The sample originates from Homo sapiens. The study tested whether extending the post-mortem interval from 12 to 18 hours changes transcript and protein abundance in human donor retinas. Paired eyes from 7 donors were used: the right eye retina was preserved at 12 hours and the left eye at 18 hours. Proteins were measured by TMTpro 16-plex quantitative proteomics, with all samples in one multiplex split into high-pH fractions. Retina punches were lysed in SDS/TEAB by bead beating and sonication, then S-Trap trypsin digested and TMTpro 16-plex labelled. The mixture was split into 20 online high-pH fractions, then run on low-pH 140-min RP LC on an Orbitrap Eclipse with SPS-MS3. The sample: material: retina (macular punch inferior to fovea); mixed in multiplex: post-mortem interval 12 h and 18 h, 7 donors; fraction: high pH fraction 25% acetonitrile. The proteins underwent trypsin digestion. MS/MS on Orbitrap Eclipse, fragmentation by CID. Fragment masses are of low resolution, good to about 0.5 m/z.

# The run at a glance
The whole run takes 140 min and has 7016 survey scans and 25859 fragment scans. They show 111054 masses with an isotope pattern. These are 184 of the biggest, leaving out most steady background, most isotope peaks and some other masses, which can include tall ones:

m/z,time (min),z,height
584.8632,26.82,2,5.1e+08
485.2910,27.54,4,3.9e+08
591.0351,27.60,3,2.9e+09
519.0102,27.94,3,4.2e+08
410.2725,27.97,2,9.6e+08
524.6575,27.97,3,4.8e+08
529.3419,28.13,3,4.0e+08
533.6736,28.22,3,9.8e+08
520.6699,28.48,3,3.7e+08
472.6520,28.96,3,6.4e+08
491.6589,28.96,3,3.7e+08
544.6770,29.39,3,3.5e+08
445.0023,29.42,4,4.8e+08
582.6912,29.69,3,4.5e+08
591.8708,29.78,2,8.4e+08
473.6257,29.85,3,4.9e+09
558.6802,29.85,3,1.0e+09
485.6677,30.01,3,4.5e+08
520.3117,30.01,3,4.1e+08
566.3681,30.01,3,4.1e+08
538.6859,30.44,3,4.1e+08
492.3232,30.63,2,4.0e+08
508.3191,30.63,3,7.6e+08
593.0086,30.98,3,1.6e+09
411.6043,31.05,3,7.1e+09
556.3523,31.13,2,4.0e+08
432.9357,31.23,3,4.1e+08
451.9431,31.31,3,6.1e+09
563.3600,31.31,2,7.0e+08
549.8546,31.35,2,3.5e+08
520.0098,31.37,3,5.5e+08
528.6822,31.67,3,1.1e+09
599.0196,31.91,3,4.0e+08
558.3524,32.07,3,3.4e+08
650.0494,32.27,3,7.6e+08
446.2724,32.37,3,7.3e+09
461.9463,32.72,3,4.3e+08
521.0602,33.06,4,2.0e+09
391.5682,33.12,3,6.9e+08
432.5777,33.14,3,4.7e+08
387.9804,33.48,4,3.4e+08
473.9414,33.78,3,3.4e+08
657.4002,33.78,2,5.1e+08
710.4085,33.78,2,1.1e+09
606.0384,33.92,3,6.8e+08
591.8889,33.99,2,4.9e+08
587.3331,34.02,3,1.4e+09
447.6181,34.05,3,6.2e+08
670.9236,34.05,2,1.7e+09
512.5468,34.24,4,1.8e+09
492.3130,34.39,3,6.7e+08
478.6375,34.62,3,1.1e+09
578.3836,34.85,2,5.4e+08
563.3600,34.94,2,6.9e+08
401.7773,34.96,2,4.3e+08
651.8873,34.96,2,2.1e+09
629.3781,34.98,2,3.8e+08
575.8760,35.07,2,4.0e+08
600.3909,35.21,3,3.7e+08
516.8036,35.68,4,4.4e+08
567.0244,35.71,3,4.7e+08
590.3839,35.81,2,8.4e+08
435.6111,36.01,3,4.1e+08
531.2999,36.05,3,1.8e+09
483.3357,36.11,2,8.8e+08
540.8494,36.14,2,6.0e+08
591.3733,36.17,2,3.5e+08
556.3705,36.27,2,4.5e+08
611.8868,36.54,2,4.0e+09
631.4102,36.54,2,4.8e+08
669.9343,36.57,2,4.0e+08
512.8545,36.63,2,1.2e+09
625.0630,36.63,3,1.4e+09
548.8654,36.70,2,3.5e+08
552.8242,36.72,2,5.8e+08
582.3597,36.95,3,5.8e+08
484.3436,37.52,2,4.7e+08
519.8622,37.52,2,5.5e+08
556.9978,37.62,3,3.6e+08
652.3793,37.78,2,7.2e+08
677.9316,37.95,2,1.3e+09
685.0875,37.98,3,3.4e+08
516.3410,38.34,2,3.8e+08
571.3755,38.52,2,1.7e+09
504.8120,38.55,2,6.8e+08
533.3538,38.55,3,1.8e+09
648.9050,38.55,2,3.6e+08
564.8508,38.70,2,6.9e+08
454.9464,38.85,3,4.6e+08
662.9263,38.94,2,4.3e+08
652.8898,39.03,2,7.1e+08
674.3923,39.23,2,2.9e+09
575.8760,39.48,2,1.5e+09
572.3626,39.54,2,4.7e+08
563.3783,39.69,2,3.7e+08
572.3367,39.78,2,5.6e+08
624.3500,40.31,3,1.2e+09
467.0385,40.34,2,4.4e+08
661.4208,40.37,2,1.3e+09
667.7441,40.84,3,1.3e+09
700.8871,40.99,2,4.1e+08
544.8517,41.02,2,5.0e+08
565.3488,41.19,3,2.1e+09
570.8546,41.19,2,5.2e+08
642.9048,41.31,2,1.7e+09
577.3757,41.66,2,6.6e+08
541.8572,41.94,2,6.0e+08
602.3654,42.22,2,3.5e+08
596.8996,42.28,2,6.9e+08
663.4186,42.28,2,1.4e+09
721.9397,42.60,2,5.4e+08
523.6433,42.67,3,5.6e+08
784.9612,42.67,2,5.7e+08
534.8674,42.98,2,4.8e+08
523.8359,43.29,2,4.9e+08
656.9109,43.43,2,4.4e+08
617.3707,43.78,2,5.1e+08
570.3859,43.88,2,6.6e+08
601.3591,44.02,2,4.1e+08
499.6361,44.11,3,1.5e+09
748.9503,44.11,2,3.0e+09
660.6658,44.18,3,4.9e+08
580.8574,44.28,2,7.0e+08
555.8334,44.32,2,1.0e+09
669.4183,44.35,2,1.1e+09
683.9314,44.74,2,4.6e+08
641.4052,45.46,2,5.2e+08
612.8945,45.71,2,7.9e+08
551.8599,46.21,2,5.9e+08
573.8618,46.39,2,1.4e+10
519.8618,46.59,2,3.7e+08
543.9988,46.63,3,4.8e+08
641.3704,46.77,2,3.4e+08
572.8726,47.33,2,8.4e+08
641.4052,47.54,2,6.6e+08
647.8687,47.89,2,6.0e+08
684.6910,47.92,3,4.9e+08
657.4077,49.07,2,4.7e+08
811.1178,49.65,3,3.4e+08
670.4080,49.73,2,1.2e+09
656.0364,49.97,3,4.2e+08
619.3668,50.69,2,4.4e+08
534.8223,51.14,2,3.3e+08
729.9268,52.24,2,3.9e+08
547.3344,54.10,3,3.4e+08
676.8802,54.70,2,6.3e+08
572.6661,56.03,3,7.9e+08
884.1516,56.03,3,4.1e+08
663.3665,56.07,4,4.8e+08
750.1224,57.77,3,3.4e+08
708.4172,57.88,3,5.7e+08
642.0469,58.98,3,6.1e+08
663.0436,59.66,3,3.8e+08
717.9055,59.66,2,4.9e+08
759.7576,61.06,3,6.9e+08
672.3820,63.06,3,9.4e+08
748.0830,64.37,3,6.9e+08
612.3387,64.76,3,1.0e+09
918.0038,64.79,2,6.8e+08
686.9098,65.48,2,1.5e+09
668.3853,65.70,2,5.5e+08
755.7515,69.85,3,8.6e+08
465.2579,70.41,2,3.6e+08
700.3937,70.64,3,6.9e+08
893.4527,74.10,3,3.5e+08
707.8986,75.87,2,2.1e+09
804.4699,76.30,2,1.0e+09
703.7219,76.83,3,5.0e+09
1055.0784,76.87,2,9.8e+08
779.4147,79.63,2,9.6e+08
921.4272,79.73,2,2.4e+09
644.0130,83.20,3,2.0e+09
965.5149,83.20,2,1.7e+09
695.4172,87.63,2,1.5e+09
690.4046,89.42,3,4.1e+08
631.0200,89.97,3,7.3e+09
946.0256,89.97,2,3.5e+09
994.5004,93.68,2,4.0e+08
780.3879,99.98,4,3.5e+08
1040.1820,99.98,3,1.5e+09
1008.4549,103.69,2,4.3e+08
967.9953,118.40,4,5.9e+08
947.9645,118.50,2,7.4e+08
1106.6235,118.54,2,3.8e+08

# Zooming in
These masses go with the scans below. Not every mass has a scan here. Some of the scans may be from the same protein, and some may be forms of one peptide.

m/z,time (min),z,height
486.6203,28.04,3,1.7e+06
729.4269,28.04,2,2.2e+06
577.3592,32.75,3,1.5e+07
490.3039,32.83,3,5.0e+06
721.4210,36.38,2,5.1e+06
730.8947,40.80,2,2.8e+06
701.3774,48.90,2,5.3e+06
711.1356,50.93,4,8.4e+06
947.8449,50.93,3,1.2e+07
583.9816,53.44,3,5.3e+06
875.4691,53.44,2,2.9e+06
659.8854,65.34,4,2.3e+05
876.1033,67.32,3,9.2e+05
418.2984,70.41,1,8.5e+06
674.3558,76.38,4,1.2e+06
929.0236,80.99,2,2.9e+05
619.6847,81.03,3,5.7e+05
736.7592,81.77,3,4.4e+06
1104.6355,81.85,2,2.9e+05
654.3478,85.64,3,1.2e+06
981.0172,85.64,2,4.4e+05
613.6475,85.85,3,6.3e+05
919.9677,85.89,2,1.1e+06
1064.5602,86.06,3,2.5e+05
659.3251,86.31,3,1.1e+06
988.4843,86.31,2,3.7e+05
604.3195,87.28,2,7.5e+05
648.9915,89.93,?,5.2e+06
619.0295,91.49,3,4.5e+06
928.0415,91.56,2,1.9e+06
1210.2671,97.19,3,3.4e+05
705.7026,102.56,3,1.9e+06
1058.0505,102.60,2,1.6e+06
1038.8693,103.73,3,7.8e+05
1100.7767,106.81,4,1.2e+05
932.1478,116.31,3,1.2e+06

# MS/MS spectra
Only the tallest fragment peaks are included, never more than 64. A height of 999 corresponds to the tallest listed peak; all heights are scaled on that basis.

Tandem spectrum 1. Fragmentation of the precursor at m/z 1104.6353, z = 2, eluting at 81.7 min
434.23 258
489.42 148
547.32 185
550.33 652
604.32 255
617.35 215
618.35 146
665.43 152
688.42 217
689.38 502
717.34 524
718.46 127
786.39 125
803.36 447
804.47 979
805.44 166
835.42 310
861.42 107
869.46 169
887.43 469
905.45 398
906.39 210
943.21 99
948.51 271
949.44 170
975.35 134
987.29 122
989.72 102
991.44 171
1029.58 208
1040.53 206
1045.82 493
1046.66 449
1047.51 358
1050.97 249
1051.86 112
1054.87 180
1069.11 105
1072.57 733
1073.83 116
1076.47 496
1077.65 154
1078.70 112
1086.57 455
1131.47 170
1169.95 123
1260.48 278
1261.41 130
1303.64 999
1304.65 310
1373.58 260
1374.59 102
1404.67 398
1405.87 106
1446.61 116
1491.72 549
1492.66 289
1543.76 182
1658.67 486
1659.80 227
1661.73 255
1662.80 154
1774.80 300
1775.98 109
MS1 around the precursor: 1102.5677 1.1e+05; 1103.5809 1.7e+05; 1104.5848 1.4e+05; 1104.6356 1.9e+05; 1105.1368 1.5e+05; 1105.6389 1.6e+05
Proposed peptides:
1) (+304.21)-ELGISTPEELGLDK(+304.21)V [high, 99%]
Ions assigned: b(1) = 434.23, b(2) = 547.32, y(2) = 550.33, b(3) = 604.32, y(3) = 665.43, a(4) = 689.38, b(4) = 717.34, b(4) 13C = 718.46, b(5)-H2O = 786.39, y(12)++ = 803.36, b(5) = 804.47, b(5) 13C = 805.44, y(5) = 835.42, b(6)-H2O = 887.43, b(6) = 905.45, b(6) 13C = 906.39, y(6) = 948.51, y(6) 13C = 949.44, b(8) = 1131.47, b(9) = 1260.48, b(9) 13C = 1261.41, y(9) = 1303.64, y(9) 13C = 1304.65, b(10) = 1373.58, b(10) 13C = 1374.59, y(10) = 1404.67, y(11) = 1491.72, y(11) 13C = 1492.66, b(12) = 1543.76, b(13) = 1658.67, b(13) 13C = 1659.80, y(13) = 1661.73, y(13) 13C = 1662.80, y(14) = 1774.80, y(14) 13C = 1775.98

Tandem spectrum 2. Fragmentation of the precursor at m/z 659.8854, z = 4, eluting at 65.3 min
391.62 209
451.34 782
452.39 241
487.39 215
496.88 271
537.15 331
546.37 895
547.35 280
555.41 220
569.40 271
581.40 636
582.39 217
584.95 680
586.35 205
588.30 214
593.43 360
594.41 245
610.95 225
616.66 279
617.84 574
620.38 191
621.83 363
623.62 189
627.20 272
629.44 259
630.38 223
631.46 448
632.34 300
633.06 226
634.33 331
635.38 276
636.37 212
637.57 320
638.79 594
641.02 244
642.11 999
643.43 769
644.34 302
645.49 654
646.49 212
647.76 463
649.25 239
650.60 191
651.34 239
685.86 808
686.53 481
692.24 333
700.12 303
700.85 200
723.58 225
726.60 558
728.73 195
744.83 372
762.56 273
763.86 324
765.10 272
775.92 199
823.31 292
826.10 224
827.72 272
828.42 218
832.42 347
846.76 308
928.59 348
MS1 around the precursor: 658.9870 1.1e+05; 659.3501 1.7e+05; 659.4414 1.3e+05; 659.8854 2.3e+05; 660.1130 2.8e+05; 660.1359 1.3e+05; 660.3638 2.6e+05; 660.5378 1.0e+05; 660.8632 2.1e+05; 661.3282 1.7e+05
Proposed peptides:
1) (+304.21)-VQC(+57.02)PALIVHGEK(+304.21)DPLVPR [fairly high, 95%]
Ions assigned: y(5) = 581.40, y(5) 13C = 582.39, b(3) = 692.24, y(10)++ = 726.60, y(11)++ = 775.92, y(12)++ = 832.42

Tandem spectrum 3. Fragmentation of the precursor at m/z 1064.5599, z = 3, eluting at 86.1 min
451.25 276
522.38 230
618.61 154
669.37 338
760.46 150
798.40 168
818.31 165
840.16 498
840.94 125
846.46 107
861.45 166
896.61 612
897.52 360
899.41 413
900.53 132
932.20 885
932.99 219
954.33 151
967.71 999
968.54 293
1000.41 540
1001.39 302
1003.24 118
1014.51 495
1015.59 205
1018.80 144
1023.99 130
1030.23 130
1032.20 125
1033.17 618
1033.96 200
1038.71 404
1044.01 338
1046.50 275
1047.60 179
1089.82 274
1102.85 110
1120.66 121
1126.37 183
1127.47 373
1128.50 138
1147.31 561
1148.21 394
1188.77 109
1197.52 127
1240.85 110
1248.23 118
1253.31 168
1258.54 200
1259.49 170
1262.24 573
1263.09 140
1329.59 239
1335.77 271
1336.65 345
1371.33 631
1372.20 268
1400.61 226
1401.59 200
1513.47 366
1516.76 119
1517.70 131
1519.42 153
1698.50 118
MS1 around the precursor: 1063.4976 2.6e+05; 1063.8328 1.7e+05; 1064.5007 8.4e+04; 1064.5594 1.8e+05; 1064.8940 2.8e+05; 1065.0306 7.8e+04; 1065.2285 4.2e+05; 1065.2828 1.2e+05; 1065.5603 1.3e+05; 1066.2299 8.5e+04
Proposed peptides:
1) (+304.21)-ALEAAHGPGQANQEIAAMIDTEFAK(+304.21) [high, 99%]
Ions assigned: y(1) = 451.25, y(2) = 522.38, y(3) = 669.37, b(5) = 760.46, y(4) = 798.40, b(14)++ = 840.16, b(15)++ = 896.61, y(5) = 899.41, y(5) 13C = 900.53, b(16)++ = 932.20, b(7) = 954.33, b(17)++ = 967.71, y(6) = 1014.51, y(6) 13C = 1015.59, b(18)-H2O++ = 1023.99, b(18)++ = 1033.17, b(19)++ = 1089.82, y(7) = 1127.47, y(7) 13C = 1128.50, b(20)++ = 1147.31, b(21)-H2O++ = 1188.77, b(21)++ = 1197.52, b(22)-H2O++ = 1253.31, y(8) = 1258.54, y(8) 13C = 1259.49, b(22)++ = 1262.24, y(9) = 1329.59, b(23)++ = 1335.77, b(24)++ = 1371.33, y(10) = 1400.61, y(10) 13C = 1401.59, y(11) = 1513.47

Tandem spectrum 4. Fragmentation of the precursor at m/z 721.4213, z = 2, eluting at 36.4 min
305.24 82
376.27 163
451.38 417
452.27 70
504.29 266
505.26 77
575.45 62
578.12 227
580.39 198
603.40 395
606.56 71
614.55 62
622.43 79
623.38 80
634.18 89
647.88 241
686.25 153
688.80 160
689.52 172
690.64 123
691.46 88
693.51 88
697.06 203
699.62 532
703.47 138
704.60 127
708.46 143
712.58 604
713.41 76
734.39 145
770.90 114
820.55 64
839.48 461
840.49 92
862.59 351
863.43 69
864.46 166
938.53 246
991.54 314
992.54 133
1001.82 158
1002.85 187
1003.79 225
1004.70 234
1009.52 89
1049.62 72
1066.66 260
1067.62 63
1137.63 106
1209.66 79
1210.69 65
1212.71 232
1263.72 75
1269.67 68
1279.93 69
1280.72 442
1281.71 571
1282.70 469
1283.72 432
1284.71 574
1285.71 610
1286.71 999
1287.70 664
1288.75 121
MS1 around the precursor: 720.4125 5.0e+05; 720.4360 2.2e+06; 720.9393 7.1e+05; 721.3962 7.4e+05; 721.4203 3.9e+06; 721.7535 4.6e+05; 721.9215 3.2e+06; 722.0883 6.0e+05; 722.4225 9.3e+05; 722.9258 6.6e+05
Proposed peptides:
1) (+304.21)-AQVMQEK(+304.21) [high, 99%]
Ions assigned: b(1) = 376.27, y(1) = 451.38, y(1) 13C = 452.27, b(2) = 504.29, b(2) 13C = 505.26, a(3) = 575.45, y(2) = 580.39, b(3) = 603.40, y(3) = 708.46, prec-H2O++ = 712.58, b(4) = 734.39, y(4) = 839.48, y(4) 13C = 840.49, b(5) = 862.59, b(5) 13C = 863.43, y(5) = 938.53, b(6) = 991.54, b(6) 13C = 992.54, y(6)-NH3 = 1049.62, y(6) = 1066.66, y(6) 13C = 1067.62

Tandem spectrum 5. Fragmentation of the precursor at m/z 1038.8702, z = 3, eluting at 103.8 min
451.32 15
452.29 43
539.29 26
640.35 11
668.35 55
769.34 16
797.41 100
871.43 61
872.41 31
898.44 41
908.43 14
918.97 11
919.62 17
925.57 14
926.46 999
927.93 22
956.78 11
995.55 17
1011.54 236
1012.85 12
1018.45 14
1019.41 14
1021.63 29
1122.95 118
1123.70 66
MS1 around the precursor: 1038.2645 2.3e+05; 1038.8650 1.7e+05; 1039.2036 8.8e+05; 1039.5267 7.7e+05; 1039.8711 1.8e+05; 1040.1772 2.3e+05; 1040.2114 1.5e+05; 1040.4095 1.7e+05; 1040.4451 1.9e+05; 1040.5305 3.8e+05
Proposed peptides: no confident match

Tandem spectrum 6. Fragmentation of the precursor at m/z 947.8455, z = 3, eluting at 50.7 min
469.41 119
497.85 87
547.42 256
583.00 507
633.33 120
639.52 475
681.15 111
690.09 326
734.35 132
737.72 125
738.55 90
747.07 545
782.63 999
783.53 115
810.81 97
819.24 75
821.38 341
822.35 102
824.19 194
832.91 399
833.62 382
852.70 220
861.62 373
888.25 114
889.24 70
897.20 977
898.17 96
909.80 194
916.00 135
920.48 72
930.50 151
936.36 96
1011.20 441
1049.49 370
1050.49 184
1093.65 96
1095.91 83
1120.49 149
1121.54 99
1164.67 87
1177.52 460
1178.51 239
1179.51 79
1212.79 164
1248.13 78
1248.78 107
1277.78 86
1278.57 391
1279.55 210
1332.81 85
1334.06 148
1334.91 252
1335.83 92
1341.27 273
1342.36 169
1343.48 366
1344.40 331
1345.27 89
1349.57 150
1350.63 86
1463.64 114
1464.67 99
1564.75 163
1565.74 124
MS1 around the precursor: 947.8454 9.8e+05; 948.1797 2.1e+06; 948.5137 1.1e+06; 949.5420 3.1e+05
Proposed peptides:
1) (+304.21)-K(+304.21)AEGVALTNATGAVESTSQAGDR [high, 99%]
Ions assigned: b(3)++ = 469.41, b(4)++ = 497.85, b(5)++ = 547.42, b(6)++ = 583.00, y(6) = 633.33, b(7)++ or y(13)++ = 639.52, b(8)++ = 690.09, y(7) = 734.35, b(9)++ = 747.07, b(10)++ or y(16)++ = 782.63, y(8) = 821.38, y(8) 13C = 822.35, b(11)-H2O++ = 824.19, b(11)++ = 832.91, b(12)-H2O++ = 852.70, b(12)++ = 861.62, b(13)-H2O++ = 888.25, b(13)++ = 897.20, b(3)-NH3 = 920.48, b(15)++ = 1011.20, y(10) = 1049.49, y(10) 13C = 1050.49, b(5) = 1093.65, y(11) = 1120.49, y(11) 13C = 1121.54, b(6) = 1164.67, y(12) = 1177.52, y(12) 13C = 1178.51, b(19)++ = 1212.79, b(20)++ = 1248.13, b(7) = 1277.78, y(13) = 1278.57, y(13) 13C = 1279.55, b(22)++ = 1334.06, y(14) = 1349.57, y(14) 13C = 1350.63, y(15) = 1463.64, y(15) 13C = 1464.67, y(16) = 1564.75, y(16) 13C = 1565.74

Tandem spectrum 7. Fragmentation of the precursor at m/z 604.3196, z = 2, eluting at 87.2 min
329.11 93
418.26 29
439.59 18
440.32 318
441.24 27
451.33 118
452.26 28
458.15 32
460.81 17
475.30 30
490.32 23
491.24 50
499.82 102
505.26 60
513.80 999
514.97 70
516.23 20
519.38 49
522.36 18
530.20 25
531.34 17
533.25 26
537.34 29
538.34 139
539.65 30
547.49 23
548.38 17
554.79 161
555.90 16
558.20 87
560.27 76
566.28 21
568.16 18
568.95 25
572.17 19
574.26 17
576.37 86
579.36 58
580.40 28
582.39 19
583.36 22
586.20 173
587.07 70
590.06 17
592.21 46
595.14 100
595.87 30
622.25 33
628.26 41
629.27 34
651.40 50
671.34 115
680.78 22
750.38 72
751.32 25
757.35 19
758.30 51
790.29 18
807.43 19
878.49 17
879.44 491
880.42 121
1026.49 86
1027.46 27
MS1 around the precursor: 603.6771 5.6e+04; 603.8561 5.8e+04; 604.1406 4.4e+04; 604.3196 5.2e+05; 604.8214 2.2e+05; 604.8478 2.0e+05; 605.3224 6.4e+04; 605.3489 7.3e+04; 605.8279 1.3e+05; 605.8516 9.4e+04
Proposed peptides:
1) (+304.21)-LGFQEFY [high, 99%]
Ions assigned: y(2) = 329.11, b(1) = 418.26, y(3) = 458.15, b(2) = 475.30, y(4) = 586.20, y(4) 13C = 587.07, prec-H2O++ = 595.14, b(3) = 622.25, b(4) = 750.38, b(4) 13C = 751.32, b(5) = 879.44, b(5) 13C = 880.42, b(6) = 1026.49, b(6) 13C = 1027.46

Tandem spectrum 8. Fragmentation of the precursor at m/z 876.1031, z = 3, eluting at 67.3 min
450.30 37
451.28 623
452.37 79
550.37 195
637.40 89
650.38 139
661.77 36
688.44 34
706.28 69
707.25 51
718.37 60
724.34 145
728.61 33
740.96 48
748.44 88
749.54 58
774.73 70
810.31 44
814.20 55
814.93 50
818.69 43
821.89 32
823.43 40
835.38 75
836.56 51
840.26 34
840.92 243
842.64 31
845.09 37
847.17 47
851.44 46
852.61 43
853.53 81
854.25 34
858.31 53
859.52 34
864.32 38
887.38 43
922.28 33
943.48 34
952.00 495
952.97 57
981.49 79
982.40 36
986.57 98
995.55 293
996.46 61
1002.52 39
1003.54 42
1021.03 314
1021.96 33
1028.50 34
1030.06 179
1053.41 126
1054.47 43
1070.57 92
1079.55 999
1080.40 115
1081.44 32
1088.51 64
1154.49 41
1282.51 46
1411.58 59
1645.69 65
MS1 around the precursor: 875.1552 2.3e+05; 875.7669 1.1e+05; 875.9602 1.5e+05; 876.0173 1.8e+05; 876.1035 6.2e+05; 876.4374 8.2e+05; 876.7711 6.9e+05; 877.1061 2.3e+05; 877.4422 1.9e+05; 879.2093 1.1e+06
Proposed peptides:
1) (+304.21)-SEWQSMTQESFQESSVK(+304.21) [high, 99%]
Ions assigned: y(1) = 451.28, y(1) 13C = 452.37, y(2) = 550.37, y(3) = 637.40, y(4) = 724.34, b(11)++ = 823.43, b(4) = 835.38, b(4) 13C = 836.56, y(5) = 853.53, b(5) = 922.28, b(13)++ = 952.00, y(6) = 981.49, y(6) 13C = 982.40, b(14)-H2O++ = 986.57, b(14)++ = 995.55, b(15)-H2O++ = 1030.06, b(6) = 1053.41, b(6) 13C = 1054.47, b(16)-H2O++ = 1079.55, b(16)++ = 1088.51, b(7) = 1154.49, b(8) = 1282.51, b(9) = 1411.58, b(11) = 1645.69

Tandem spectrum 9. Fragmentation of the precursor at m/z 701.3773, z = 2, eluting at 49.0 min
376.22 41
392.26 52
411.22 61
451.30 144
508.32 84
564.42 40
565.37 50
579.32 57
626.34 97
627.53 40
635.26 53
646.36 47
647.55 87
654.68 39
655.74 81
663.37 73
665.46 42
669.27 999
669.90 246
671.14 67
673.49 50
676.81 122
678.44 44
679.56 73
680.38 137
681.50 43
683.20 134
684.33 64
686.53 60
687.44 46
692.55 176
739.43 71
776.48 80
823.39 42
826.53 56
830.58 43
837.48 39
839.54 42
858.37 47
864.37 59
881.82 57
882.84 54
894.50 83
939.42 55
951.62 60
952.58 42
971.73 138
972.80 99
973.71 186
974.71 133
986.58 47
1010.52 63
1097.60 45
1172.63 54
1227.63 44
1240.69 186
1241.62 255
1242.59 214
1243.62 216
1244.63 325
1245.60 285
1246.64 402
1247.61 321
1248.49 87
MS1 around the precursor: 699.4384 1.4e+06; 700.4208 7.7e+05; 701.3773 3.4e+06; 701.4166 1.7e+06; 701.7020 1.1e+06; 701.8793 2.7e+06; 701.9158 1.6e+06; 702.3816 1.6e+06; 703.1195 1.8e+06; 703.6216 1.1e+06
Proposed peptides:
1) (+304.21)-SAYLSC(+57.02)LQR [fairly high, 90%]
Ions assigned: b(1) = 392.26, b(3) = 626.34, b(3) 13C = 627.53, y(5)-NH3 = 646.36, y(5) = 663.37, prec-H2O++ = 692.55, b(4) = 739.43, y(6) = 776.48, b(5) = 826.53, y(7) = 939.42, b(6) = 986.58, y(8) = 1010.52, b(8) = 1227.63

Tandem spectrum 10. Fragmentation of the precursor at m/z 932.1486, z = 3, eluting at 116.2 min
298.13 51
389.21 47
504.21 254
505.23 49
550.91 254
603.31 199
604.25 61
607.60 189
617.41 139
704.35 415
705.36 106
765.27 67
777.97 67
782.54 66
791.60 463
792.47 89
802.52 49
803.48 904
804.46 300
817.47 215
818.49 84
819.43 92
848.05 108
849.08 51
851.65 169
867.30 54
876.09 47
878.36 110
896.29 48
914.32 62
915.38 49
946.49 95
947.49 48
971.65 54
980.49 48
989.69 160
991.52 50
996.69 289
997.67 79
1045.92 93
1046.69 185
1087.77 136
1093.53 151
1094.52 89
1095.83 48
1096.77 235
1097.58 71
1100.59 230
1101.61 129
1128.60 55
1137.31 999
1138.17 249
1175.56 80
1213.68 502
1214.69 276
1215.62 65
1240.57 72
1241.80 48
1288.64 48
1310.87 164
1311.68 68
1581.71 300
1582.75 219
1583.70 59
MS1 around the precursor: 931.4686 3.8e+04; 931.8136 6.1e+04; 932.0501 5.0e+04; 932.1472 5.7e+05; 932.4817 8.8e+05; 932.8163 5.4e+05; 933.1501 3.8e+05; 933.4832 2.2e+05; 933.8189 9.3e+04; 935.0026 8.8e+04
Proposed peptides:
1) (+304.21)-LQAWPAELPDEFFELTVDDVR [high, 99%]
Ions assigned: y(3) = 389.21, y(4) = 504.21, y(4) 13C = 505.23, b(7)++ = 550.91, y(5) = 603.31, y(5) 13C = 604.25, b(3) = 617.41, y(6) = 704.35, y(6) 13C = 705.36, b(11)++ = 777.97, y(13)-H2O++ = 782.54, y(13)++ = 791.60, b(4) = 803.48, b(4) 13C = 804.46, y(7) = 817.47, y(7) 13C = 818.49, y(14)++ = 848.05, b(12)++ = 851.65, y(8) = 946.49, y(8) 13C = 947.49, b(6) = 971.65, b(14)-H2O++ = 980.49, b(14)++ = 989.69, y(17)++ = 996.69, b(15)++ = 1045.92, b(16)-H2O++ = 1087.77, y(9) = 1093.53, y(9) 13C = 1094.52, b(16)++ = 1096.77, b(7) = 1100.59, b(7) 13C = 1101.61, b(17)-H2O++ = 1137.31, b(8) = 1213.68, b(8) 13C = 1214.69, y(10) = 1240.57, b(20)++ or b(9) = 1310.87, y(13) = 1581.71, y(13) 13C = 1582.75

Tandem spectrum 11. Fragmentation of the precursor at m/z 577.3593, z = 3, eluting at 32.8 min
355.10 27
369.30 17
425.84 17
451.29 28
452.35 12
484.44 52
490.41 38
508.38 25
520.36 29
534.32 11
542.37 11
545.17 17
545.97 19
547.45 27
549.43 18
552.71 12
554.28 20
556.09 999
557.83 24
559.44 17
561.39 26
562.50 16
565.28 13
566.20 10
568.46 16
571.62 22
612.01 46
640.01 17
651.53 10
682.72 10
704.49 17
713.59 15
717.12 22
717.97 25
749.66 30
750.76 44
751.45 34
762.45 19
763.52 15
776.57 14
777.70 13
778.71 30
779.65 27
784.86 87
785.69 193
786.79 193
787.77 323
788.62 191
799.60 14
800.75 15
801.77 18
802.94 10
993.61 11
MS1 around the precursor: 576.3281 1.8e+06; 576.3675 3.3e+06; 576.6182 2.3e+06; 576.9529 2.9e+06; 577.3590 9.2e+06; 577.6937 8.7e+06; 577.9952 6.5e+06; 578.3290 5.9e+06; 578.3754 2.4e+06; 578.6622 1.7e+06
Proposed peptides:
1) (+304.21)-K(+304.21)LENEGK(+304.21) [fairly high, 90%]
Ions assigned: y(1) = 451.29, y(2) = 508.38, b(4)++ = 547.45, prec-H2O+++ = 571.62, b(5)++ = 612.01, y(4) = 751.45

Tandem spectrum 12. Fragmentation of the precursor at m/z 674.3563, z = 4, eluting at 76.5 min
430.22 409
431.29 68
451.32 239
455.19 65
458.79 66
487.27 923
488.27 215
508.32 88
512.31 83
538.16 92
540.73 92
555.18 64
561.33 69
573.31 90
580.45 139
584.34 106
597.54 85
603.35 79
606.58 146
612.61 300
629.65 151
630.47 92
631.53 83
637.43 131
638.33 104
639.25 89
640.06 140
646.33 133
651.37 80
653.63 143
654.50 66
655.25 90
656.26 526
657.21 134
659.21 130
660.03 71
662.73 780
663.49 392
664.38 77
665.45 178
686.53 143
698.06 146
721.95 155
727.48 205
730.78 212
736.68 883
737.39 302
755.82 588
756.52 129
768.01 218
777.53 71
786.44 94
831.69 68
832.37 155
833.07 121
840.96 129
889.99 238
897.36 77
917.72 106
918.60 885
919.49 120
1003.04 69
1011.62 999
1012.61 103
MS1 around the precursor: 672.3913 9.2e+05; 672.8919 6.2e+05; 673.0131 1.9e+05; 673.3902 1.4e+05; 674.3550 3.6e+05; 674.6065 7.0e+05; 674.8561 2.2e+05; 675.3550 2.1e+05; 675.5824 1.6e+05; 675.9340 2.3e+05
Proposed peptides:
1) (+304.21)-DK(+304.21)EETLPLEDGWWGPGTR [high, 99%]
Ions assigned: y(4) = 430.22, y(4) 13C = 431.29, y(8)++ = 458.79, y(5) = 487.27, y(5) 13C = 488.27, b(5)++ = 606.58, y(11)++ = 637.43, b(8)++ = 768.01, b(10)++ = 889.99, b(11)++ = 918.60, b(12)++ = 1011.62

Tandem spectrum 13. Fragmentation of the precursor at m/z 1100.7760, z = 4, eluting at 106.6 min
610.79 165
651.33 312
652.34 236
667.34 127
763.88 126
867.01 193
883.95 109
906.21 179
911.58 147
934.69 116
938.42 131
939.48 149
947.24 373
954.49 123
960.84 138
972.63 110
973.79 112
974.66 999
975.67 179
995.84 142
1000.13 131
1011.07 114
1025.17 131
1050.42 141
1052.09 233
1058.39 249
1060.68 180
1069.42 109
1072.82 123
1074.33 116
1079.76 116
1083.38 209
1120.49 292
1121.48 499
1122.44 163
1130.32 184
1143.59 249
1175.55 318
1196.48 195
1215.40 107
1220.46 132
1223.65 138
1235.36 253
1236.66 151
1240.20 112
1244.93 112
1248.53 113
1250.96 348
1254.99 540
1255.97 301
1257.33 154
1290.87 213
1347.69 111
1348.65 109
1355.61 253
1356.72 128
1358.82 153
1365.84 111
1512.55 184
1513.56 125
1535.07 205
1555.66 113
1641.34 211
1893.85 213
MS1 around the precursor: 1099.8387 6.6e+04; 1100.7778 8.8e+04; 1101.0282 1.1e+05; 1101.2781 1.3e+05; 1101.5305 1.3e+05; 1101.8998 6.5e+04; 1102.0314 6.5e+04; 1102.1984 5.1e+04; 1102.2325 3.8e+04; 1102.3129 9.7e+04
Proposed peptides: unidentified

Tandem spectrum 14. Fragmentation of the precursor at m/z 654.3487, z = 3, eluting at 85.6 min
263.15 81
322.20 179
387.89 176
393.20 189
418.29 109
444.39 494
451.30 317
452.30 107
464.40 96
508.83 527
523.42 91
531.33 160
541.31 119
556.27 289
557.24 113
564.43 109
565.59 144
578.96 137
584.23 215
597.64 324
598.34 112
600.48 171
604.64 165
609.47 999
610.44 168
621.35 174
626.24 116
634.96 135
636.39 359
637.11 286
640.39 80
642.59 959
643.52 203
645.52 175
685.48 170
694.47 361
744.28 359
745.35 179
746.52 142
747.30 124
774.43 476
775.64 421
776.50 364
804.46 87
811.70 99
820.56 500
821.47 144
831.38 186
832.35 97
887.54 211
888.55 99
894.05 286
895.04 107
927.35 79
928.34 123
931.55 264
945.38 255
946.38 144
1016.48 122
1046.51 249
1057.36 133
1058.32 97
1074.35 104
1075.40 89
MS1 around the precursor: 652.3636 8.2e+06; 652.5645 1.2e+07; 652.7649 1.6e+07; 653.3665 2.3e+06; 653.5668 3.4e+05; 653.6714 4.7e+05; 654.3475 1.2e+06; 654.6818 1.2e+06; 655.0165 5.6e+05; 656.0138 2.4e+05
Proposed peptides:
1) (+304.21)-IIQDLENSSTYAFR [high, 99%]
Ions assigned: y(2) = 322.20, y(3) = 393.20, b(1) = 418.29, b(5)++ = 444.39, b(6)++ = 508.83, b(2) = 531.33, y(4) = 556.27, y(4) 13C = 557.24, b(8)-H2O++ = 600.48, b(8)++ = 609.47, b(10)-H2O++ = 694.47, y(6) = 744.28, y(6) 13C = 745.35, b(4) = 774.43, b(12)++ = 820.56, y(7) = 831.38, y(7) 13C = 832.35, b(5) = 887.54, b(5) 13C = 888.55, b(13)++ = 894.05, y(8)-H2O = 927.35, y(8) = 945.38, y(8) 13C = 946.38, b(6) = 1016.48

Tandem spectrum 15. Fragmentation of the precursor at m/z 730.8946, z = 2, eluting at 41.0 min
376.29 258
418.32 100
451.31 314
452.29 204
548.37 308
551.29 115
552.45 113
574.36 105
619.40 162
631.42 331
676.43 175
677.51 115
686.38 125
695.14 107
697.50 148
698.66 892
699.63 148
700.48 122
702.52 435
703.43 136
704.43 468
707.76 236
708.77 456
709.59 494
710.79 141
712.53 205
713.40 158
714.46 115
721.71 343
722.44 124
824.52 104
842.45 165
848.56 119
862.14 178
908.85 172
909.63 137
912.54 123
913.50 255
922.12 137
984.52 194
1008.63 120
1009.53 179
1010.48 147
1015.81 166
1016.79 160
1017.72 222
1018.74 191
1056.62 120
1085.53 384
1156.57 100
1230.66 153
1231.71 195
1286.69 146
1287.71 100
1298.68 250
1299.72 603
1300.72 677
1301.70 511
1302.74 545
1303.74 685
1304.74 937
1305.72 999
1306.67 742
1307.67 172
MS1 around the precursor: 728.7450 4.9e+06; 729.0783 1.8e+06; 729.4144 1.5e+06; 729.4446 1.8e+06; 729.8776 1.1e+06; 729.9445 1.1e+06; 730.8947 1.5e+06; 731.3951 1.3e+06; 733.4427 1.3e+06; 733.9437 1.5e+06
Proposed peptides:
1) (+304.21)-ATAAGATYFQR [fairly high, 90%]
Ions assigned: b(1) = 376.29, b(3) = 548.37, b(4) = 619.40, b(5) = 676.43, prec-H2O++ = 721.71, y(7)-H2O = 824.52, y(7) = 842.45, b(7) = 848.56, y(8) = 913.50, y(9) = 984.52, y(10) = 1085.53, b(10) = 1286.69, b(10) 13C = 1287.71

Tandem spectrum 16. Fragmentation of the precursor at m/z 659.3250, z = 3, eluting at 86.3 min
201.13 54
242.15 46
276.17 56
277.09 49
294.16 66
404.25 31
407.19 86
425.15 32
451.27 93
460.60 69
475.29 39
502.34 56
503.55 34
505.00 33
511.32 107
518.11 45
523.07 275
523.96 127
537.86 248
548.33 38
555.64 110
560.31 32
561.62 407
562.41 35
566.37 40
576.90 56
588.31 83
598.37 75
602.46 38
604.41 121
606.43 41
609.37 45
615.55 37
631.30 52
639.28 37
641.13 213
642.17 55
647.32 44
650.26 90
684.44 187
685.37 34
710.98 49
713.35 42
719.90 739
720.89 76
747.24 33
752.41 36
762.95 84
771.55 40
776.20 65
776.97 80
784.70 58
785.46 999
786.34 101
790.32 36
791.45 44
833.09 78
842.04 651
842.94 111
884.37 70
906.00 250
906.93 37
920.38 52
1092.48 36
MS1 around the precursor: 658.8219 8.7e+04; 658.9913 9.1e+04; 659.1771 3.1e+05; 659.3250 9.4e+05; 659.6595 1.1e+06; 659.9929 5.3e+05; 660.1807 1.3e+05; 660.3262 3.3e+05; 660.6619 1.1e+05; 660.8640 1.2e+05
Proposed peptides:
1) (+304.21)-VAMQDATAQM(+15.99)AMLQF [fairly high, 90%]
Ions assigned: y(2) = 294.16, b(1) = 404.25, y(3) = 407.19, b(2) = 475.29, b(7)++ = 511.32, b(8)-H2O++ = 537.86, b(3)-H2O = 588.31, b(3) = 606.43, y(5) = 609.37, b(10)++ = 684.44, b(11)++ = 719.90, b(12)++ = 785.46, b(13)++ = 842.04, y(7) = 884.37, b(14)++ = 906.00, b(6) = 920.38, b(8) = 1092.48

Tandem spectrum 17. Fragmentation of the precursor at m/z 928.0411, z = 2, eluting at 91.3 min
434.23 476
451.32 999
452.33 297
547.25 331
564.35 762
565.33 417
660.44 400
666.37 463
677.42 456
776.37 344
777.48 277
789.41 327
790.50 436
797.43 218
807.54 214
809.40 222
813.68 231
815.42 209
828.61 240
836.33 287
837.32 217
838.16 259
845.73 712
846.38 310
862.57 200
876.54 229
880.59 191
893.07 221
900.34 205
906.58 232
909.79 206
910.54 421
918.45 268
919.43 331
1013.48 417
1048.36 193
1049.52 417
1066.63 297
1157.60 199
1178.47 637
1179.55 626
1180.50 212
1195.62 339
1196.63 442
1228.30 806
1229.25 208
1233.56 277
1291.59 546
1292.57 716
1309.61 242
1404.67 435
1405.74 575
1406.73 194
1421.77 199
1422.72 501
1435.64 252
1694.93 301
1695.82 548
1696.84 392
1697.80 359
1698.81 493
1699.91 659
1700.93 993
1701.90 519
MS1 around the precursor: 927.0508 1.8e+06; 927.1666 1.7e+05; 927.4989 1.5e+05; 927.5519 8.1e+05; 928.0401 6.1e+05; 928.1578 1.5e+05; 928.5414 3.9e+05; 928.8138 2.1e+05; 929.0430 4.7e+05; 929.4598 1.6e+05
Proposed peptides:
1) (+304.21)-ELLEEMEILK(+304.21) [high, 99%]
Ions assigned: b(1) = 434.23, y(1) = 451.32, y(1) 13C = 452.33, b(2) = 547.25, y(2) = 564.35, b(3) = 660.44, y(3) = 677.42, b(4) = 789.41, b(5) = 918.45, b(6) = 1049.52, y(6) = 1066.63, b(7) = 1178.47, y(7) = 1195.62, b(8) = 1291.59, b(9) = 1404.67, y(9) = 1421.77

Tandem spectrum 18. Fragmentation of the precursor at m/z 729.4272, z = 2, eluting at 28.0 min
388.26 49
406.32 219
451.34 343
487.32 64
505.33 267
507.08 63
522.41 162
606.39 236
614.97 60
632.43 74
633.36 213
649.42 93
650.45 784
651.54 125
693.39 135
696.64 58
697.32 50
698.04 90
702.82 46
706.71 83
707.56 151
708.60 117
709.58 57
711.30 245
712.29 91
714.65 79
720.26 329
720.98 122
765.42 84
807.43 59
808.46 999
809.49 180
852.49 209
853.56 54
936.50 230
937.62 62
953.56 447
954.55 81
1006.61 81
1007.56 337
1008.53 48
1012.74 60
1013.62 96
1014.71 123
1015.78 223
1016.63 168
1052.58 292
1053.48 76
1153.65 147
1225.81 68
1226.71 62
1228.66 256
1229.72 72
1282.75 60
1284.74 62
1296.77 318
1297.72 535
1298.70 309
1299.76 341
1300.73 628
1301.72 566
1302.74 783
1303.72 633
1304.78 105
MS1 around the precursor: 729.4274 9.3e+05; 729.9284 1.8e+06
Proposed peptides:
1) (+304.21)-TVTSDQAK(+304.21) [high, 99%]
Ions assigned: b(1) = 406.32, y(1) = 451.34, b(2)-H2O = 487.32, b(2) = 505.33, y(2) = 522.41, b(3) = 606.39, y(3)-H2O = 632.43, y(3)-NH3 = 633.36, y(3) = 650.45, y(3) 13C = 651.54, b(4) = 693.39, prec-H2O++ = 720.26, y(4) = 765.42, b(5) = 808.46, b(5) 13C = 809.49, y(5) = 852.49, y(5) 13C = 853.56, b(6) = 936.50, b(6) 13C = 937.62, y(6) = 953.56, y(6) 13C = 954.55, b(7) = 1007.56, b(7) 13C = 1008.53, y(7) = 1052.58, y(7) 13C = 1053.48

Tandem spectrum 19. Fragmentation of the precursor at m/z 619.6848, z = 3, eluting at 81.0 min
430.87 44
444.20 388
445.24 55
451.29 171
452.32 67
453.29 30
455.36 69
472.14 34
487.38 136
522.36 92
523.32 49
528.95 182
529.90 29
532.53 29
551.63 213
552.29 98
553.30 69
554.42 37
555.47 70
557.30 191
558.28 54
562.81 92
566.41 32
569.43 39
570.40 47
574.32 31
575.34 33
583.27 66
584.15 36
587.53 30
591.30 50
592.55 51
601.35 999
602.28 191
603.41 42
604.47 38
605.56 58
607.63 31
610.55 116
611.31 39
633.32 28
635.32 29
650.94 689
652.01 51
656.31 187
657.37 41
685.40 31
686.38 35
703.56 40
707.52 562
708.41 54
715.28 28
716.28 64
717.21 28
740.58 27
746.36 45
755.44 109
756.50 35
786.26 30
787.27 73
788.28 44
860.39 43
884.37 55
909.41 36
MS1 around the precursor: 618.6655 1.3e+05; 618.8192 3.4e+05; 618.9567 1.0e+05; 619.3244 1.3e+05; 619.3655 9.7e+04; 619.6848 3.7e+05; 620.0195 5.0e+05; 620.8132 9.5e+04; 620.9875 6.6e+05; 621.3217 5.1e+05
Proposed peptides:
1) (+304.21)-DNVLNLEVVLPDGR [fairly high, 90%]
Ions assigned: y(4) = 444.20, y(4) 13C = 445.24, b(6)++ = 487.38, b(7)++ = 551.63, y(5) = 557.30, y(5) 13C = 558.28, b(8)++ = 601.35, b(3) = 633.32, b(9)++ = 650.94, y(6) = 656.31, y(6) 13C = 657.37, b(10)++ = 707.52, b(4) = 746.36, y(7) = 755.44, y(7) 13C = 756.50, b(5) = 860.39, y(8) = 884.37

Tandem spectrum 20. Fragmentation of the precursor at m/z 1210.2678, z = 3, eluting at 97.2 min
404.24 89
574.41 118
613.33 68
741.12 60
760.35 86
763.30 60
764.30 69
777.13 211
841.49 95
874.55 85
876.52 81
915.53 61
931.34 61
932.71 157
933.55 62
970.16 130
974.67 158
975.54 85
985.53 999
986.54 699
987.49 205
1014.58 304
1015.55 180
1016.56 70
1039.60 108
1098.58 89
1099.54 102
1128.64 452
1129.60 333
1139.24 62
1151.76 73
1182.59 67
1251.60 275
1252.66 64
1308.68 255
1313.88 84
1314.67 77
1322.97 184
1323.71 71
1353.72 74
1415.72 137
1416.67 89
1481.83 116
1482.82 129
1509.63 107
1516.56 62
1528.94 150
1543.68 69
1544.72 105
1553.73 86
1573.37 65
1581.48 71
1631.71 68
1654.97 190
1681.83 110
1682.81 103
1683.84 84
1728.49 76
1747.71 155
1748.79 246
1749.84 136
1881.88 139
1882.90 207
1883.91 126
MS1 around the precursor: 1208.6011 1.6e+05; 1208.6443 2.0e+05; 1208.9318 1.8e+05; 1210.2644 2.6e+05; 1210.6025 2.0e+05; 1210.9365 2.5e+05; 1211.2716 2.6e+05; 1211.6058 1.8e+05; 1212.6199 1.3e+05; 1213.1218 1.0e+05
Proposed peptides:
1) (+304.21)-VGLPDEVNPQQAESLGFQSDDLPQFQYFR [high, 99%]
Ions assigned: b(1) = 404.24, b(3) = 574.41, y(4) = 613.33, y(5) = 760.35, b(12)++ = 777.13, b(13)++ = 841.49, y(14)++ = 874.55, b(6) = 915.53, b(15)-H2O++ = 932.71, b(16)++ = 970.16, y(16)++ = 974.67, y(7) = 985.53, y(7) 13C = 986.54, b(7) = 1014.58, b(7) 13C = 1015.55, y(8) = 1098.58, b(8) = 1128.64, b(8) 13C = 1129.60, b(22)-H2O++ = 1313.88, b(22)++ = 1322.97, b(10) = 1353.72, y(11) = 1415.72, y(11) 13C = 1416.67, b(11) = 1481.83, b(11) 13C = 1482.82, y(12) = 1543.68, b(13) = 1681.83, b(13) 13C = 1682.81, y(14) = 1747.71, b(15) = 1881.88

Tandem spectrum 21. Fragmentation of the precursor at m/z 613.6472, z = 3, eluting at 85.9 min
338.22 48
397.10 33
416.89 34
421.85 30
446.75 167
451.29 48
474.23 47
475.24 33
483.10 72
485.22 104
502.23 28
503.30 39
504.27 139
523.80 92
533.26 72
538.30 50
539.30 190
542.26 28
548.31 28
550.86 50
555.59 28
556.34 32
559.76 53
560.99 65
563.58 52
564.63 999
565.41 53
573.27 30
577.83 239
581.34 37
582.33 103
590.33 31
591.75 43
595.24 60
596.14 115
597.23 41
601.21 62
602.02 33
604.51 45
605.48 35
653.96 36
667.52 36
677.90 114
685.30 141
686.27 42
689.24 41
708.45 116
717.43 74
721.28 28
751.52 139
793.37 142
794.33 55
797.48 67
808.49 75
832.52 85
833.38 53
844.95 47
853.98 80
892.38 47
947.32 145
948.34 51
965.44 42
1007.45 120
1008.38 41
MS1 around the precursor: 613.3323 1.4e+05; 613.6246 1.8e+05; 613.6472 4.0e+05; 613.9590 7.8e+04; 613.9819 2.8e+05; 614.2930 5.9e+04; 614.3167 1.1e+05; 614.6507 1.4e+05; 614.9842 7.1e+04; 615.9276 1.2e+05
Proposed peptides:
1) (+304.21)-VEPYVDFAEFYR [high, 99%]
Ions assigned: y(2) = 338.22, b(5)++ = 446.75, y(7)++ = 474.23, y(3) = 485.22, b(6)++ = 504.27, y(8)++ = 523.80, b(2) = 533.26, b(7)++ = 577.83, y(4)-H2O or y(9)-H2O++ = 596.14, b(9)++ = 677.90, y(5) = 685.30, y(5) 13C = 686.27, b(10)++ = 751.52, b(4) = 793.37, b(4) 13C = 794.33, b(5) = 892.38, y(7) = 947.32, y(7) 13C = 948.34, b(6) = 1007.45, b(6) 13C = 1008.38

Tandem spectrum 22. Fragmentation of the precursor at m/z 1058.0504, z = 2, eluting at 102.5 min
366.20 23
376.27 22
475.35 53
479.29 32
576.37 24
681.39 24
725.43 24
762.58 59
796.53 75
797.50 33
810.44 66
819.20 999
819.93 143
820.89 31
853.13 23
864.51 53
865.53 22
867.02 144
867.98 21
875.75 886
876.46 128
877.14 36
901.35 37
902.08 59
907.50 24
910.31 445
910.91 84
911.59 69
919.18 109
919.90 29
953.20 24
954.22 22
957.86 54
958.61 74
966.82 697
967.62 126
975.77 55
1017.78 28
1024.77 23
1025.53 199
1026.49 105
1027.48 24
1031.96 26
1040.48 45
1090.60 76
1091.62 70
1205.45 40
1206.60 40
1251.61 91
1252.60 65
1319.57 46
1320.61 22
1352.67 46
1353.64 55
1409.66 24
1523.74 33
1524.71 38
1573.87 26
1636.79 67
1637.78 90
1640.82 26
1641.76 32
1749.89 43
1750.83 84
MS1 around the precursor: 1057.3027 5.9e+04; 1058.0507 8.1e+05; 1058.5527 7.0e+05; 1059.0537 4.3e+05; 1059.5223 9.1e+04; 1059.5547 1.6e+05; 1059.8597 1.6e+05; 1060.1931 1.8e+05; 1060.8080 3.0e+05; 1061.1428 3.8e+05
Proposed peptides:
1) (+304.21)-AVTGYNDPETGNIISLF [high, 99%]
Ions assigned: y(3) = 366.20, b(1) = 376.27, b(2) = 475.35, y(4) = 479.29, b(3) = 576.37, b(5) = 796.53, b(5) 13C = 797.50, y(8) = 864.51, y(8) 13C = 865.53, b(6) = 910.31, b(7) = 1025.53, b(7) 13C = 1026.49, y(10) = 1090.60, b(9) = 1251.61, b(9) 13C = 1252.60, y(12) = 1319.57, y(12) 13C = 1320.61, b(10) = 1352.67, b(11) = 1409.66, b(12) = 1523.74, b(12) 13C = 1524.71, b(13) = 1636.79, y(15) = 1640.82, y(15) 13C = 1641.76, b(14) = 1749.89

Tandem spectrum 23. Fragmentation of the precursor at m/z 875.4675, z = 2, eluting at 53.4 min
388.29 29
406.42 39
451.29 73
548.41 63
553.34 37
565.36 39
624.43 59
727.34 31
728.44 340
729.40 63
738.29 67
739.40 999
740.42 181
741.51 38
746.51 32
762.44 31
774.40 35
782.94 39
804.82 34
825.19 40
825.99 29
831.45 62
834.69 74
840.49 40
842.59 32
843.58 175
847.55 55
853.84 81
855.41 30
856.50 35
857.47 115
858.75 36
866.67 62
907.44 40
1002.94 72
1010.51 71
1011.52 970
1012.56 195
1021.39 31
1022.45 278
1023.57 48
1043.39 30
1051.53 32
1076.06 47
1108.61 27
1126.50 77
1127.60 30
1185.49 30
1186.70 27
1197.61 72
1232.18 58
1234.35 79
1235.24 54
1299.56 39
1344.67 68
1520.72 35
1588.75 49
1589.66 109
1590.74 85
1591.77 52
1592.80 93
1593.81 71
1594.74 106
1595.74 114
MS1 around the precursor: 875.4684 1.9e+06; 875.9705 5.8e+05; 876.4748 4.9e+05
Proposed peptides:
1) (+304.21)-TFADPADYNK(+304.21) [high, 99%]
Ions assigned: y(1) = 451.29, y(2)-NH3 = 548.41, b(2) = 553.34, y(2) = 565.36, b(3) = 624.43, y(3) = 728.44, y(3) 13C = 729.40, b(4) = 739.40, b(4) 13C = 740.42, y(4) = 843.58, b(6) = 907.44, y(6) = 1011.52, y(6) 13C = 1012.56, b(7) = 1022.45, b(7) 13C = 1023.57, y(7)-H2O = 1108.61, y(7) = 1126.50, y(7) 13C = 1127.60, b(8) = 1185.49, y(8) = 1197.61, b(9) = 1299.56, y(9) = 1344.67

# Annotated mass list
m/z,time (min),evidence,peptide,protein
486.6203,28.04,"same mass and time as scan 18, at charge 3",(+304.21)-TVTSDQAK(+304.21),MGARP
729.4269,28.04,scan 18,(+304.21)-TVTSDQAK(+304.21),MGARP
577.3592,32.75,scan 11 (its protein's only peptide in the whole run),(+304.21)-K(+304.21)LENEGK(+304.21),TCEAL4 (rests on one peptide)
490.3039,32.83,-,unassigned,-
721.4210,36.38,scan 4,(+304.21)-AQVMQEK(+304.21),CCDC127
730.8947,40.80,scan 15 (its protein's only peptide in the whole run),(+304.21)-ATAAGATYFQR,TMEM254 (rests on one peptide)
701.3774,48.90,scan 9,(+304.21)-SAYLSC(+57.02)LQR,CCDC127
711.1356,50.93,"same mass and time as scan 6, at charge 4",(+304.21)-K(+304.21)AEGVALTNATGAVESTSQAGDR,PACSIN1
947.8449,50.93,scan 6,(+304.21)-K(+304.21)AEGVALTNATGAVESTSQAGDR,PACSIN1
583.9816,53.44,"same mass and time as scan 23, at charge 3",(+304.21)-TFADPADYNK(+304.21),ACO2
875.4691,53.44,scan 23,(+304.21)-TFADPADYNK(+304.21),ACO2
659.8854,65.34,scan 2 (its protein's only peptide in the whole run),(+304.21)-VQC(+57.02)PALIVHGEK(+304.21)DPLVPR,BPHL (rests on one peptide)
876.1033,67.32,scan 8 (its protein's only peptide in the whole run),(+304.21)-SEWQSMTQESFQESSVK(+304.21),SUN2 (rests on one peptide)
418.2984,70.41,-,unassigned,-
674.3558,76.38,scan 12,(+304.21)-DK(+304.21)EETLPLEDGWWGPGTR,EPHX1
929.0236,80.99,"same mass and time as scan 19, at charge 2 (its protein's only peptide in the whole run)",(+304.21)-DNVLNLEVVLPDGR,LDHD (rests on one peptide)
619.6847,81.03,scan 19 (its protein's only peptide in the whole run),(+304.21)-DNVLNLEVVLPDGR,LDHD (rests on one peptide)
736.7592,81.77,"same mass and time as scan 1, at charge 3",(+304.21)-ELGISTPEELGLDK(+304.21)V,COX5A
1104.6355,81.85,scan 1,(+304.21)-ELGISTPEELGLDK(+304.21)V,COX5A
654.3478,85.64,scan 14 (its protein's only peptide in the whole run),(+304.21)-IIQDLENSSTYAFR,TRIM36 (rests on one peptide)
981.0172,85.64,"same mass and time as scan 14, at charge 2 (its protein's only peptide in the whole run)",(+304.21)-IIQDLENSSTYAFR,TRIM36 (rests on one peptide)
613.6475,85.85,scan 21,(+304.21)-VEPYVDFAEFYR,TAB1
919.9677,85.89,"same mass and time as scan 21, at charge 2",(+304.21)-VEPYVDFAEFYR,TAB1
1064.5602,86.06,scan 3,(+304.21)-ALEAAHGPGQANQEIAAMIDTEFAK(+304.21),TAB1
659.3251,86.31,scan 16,(+304.21)-VAMQDATAQM(+15.99)AMLQF,ACO2
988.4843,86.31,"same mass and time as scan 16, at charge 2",(+304.21)-VAMQDATAQM(+15.99)AMLQF,ACO2
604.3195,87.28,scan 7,(+304.21)-LGFQEFY,EPHX1
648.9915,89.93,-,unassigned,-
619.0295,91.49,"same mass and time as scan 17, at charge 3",(+304.21)-ELLEEMEILK(+304.21),CDC42BPB
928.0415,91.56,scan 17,(+304.21)-ELLEEMEILK(+304.21),CDC42BPB
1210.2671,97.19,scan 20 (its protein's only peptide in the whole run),(+304.21)-VGLPDEVNPQQAESLGFQSDDLPQFQYFR,STON1 (rests on one peptide)
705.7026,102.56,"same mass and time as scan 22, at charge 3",(+304.21)-AVTGYNDPETGNIISLF,DSP
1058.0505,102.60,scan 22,(+304.21)-AVTGYNDPETGNIISLF,DSP
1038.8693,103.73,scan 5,unassigned,-
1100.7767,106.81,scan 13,unassigned,-
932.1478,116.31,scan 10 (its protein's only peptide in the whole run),(+304.21)-LQAWPAELPDEFFELTVDDVR,ASPSCR1 (rests on one peptide)

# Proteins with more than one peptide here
- Scans 3 and 21: 2 peptides of TGF-beta-activated kinase 1 and MAP3K7-binding protein 1 (TAB1, Q15750). These scans cover residues 295-319 and 478-489 of its 504 residues.
- Scans 4 and 9: 2 peptides of Coiled-coil domain-containing protein 127 (CCDC127, Q96BQ5). These scans cover residues 125-131 and 139-147 of its 260 residues.
- Scans 7 and 12: 2 peptides of Epoxide hydrolase 1 (EPHX1, P07099). These scans cover residues 22-39 and 215-221 of its 455 residues.
- Scans 16 and 23: 2 peptides of Aconitate hydratase, mitochondrial (ACO2, Q99798). These scans cover residues 96-110 and 708-717 of its 780 residues.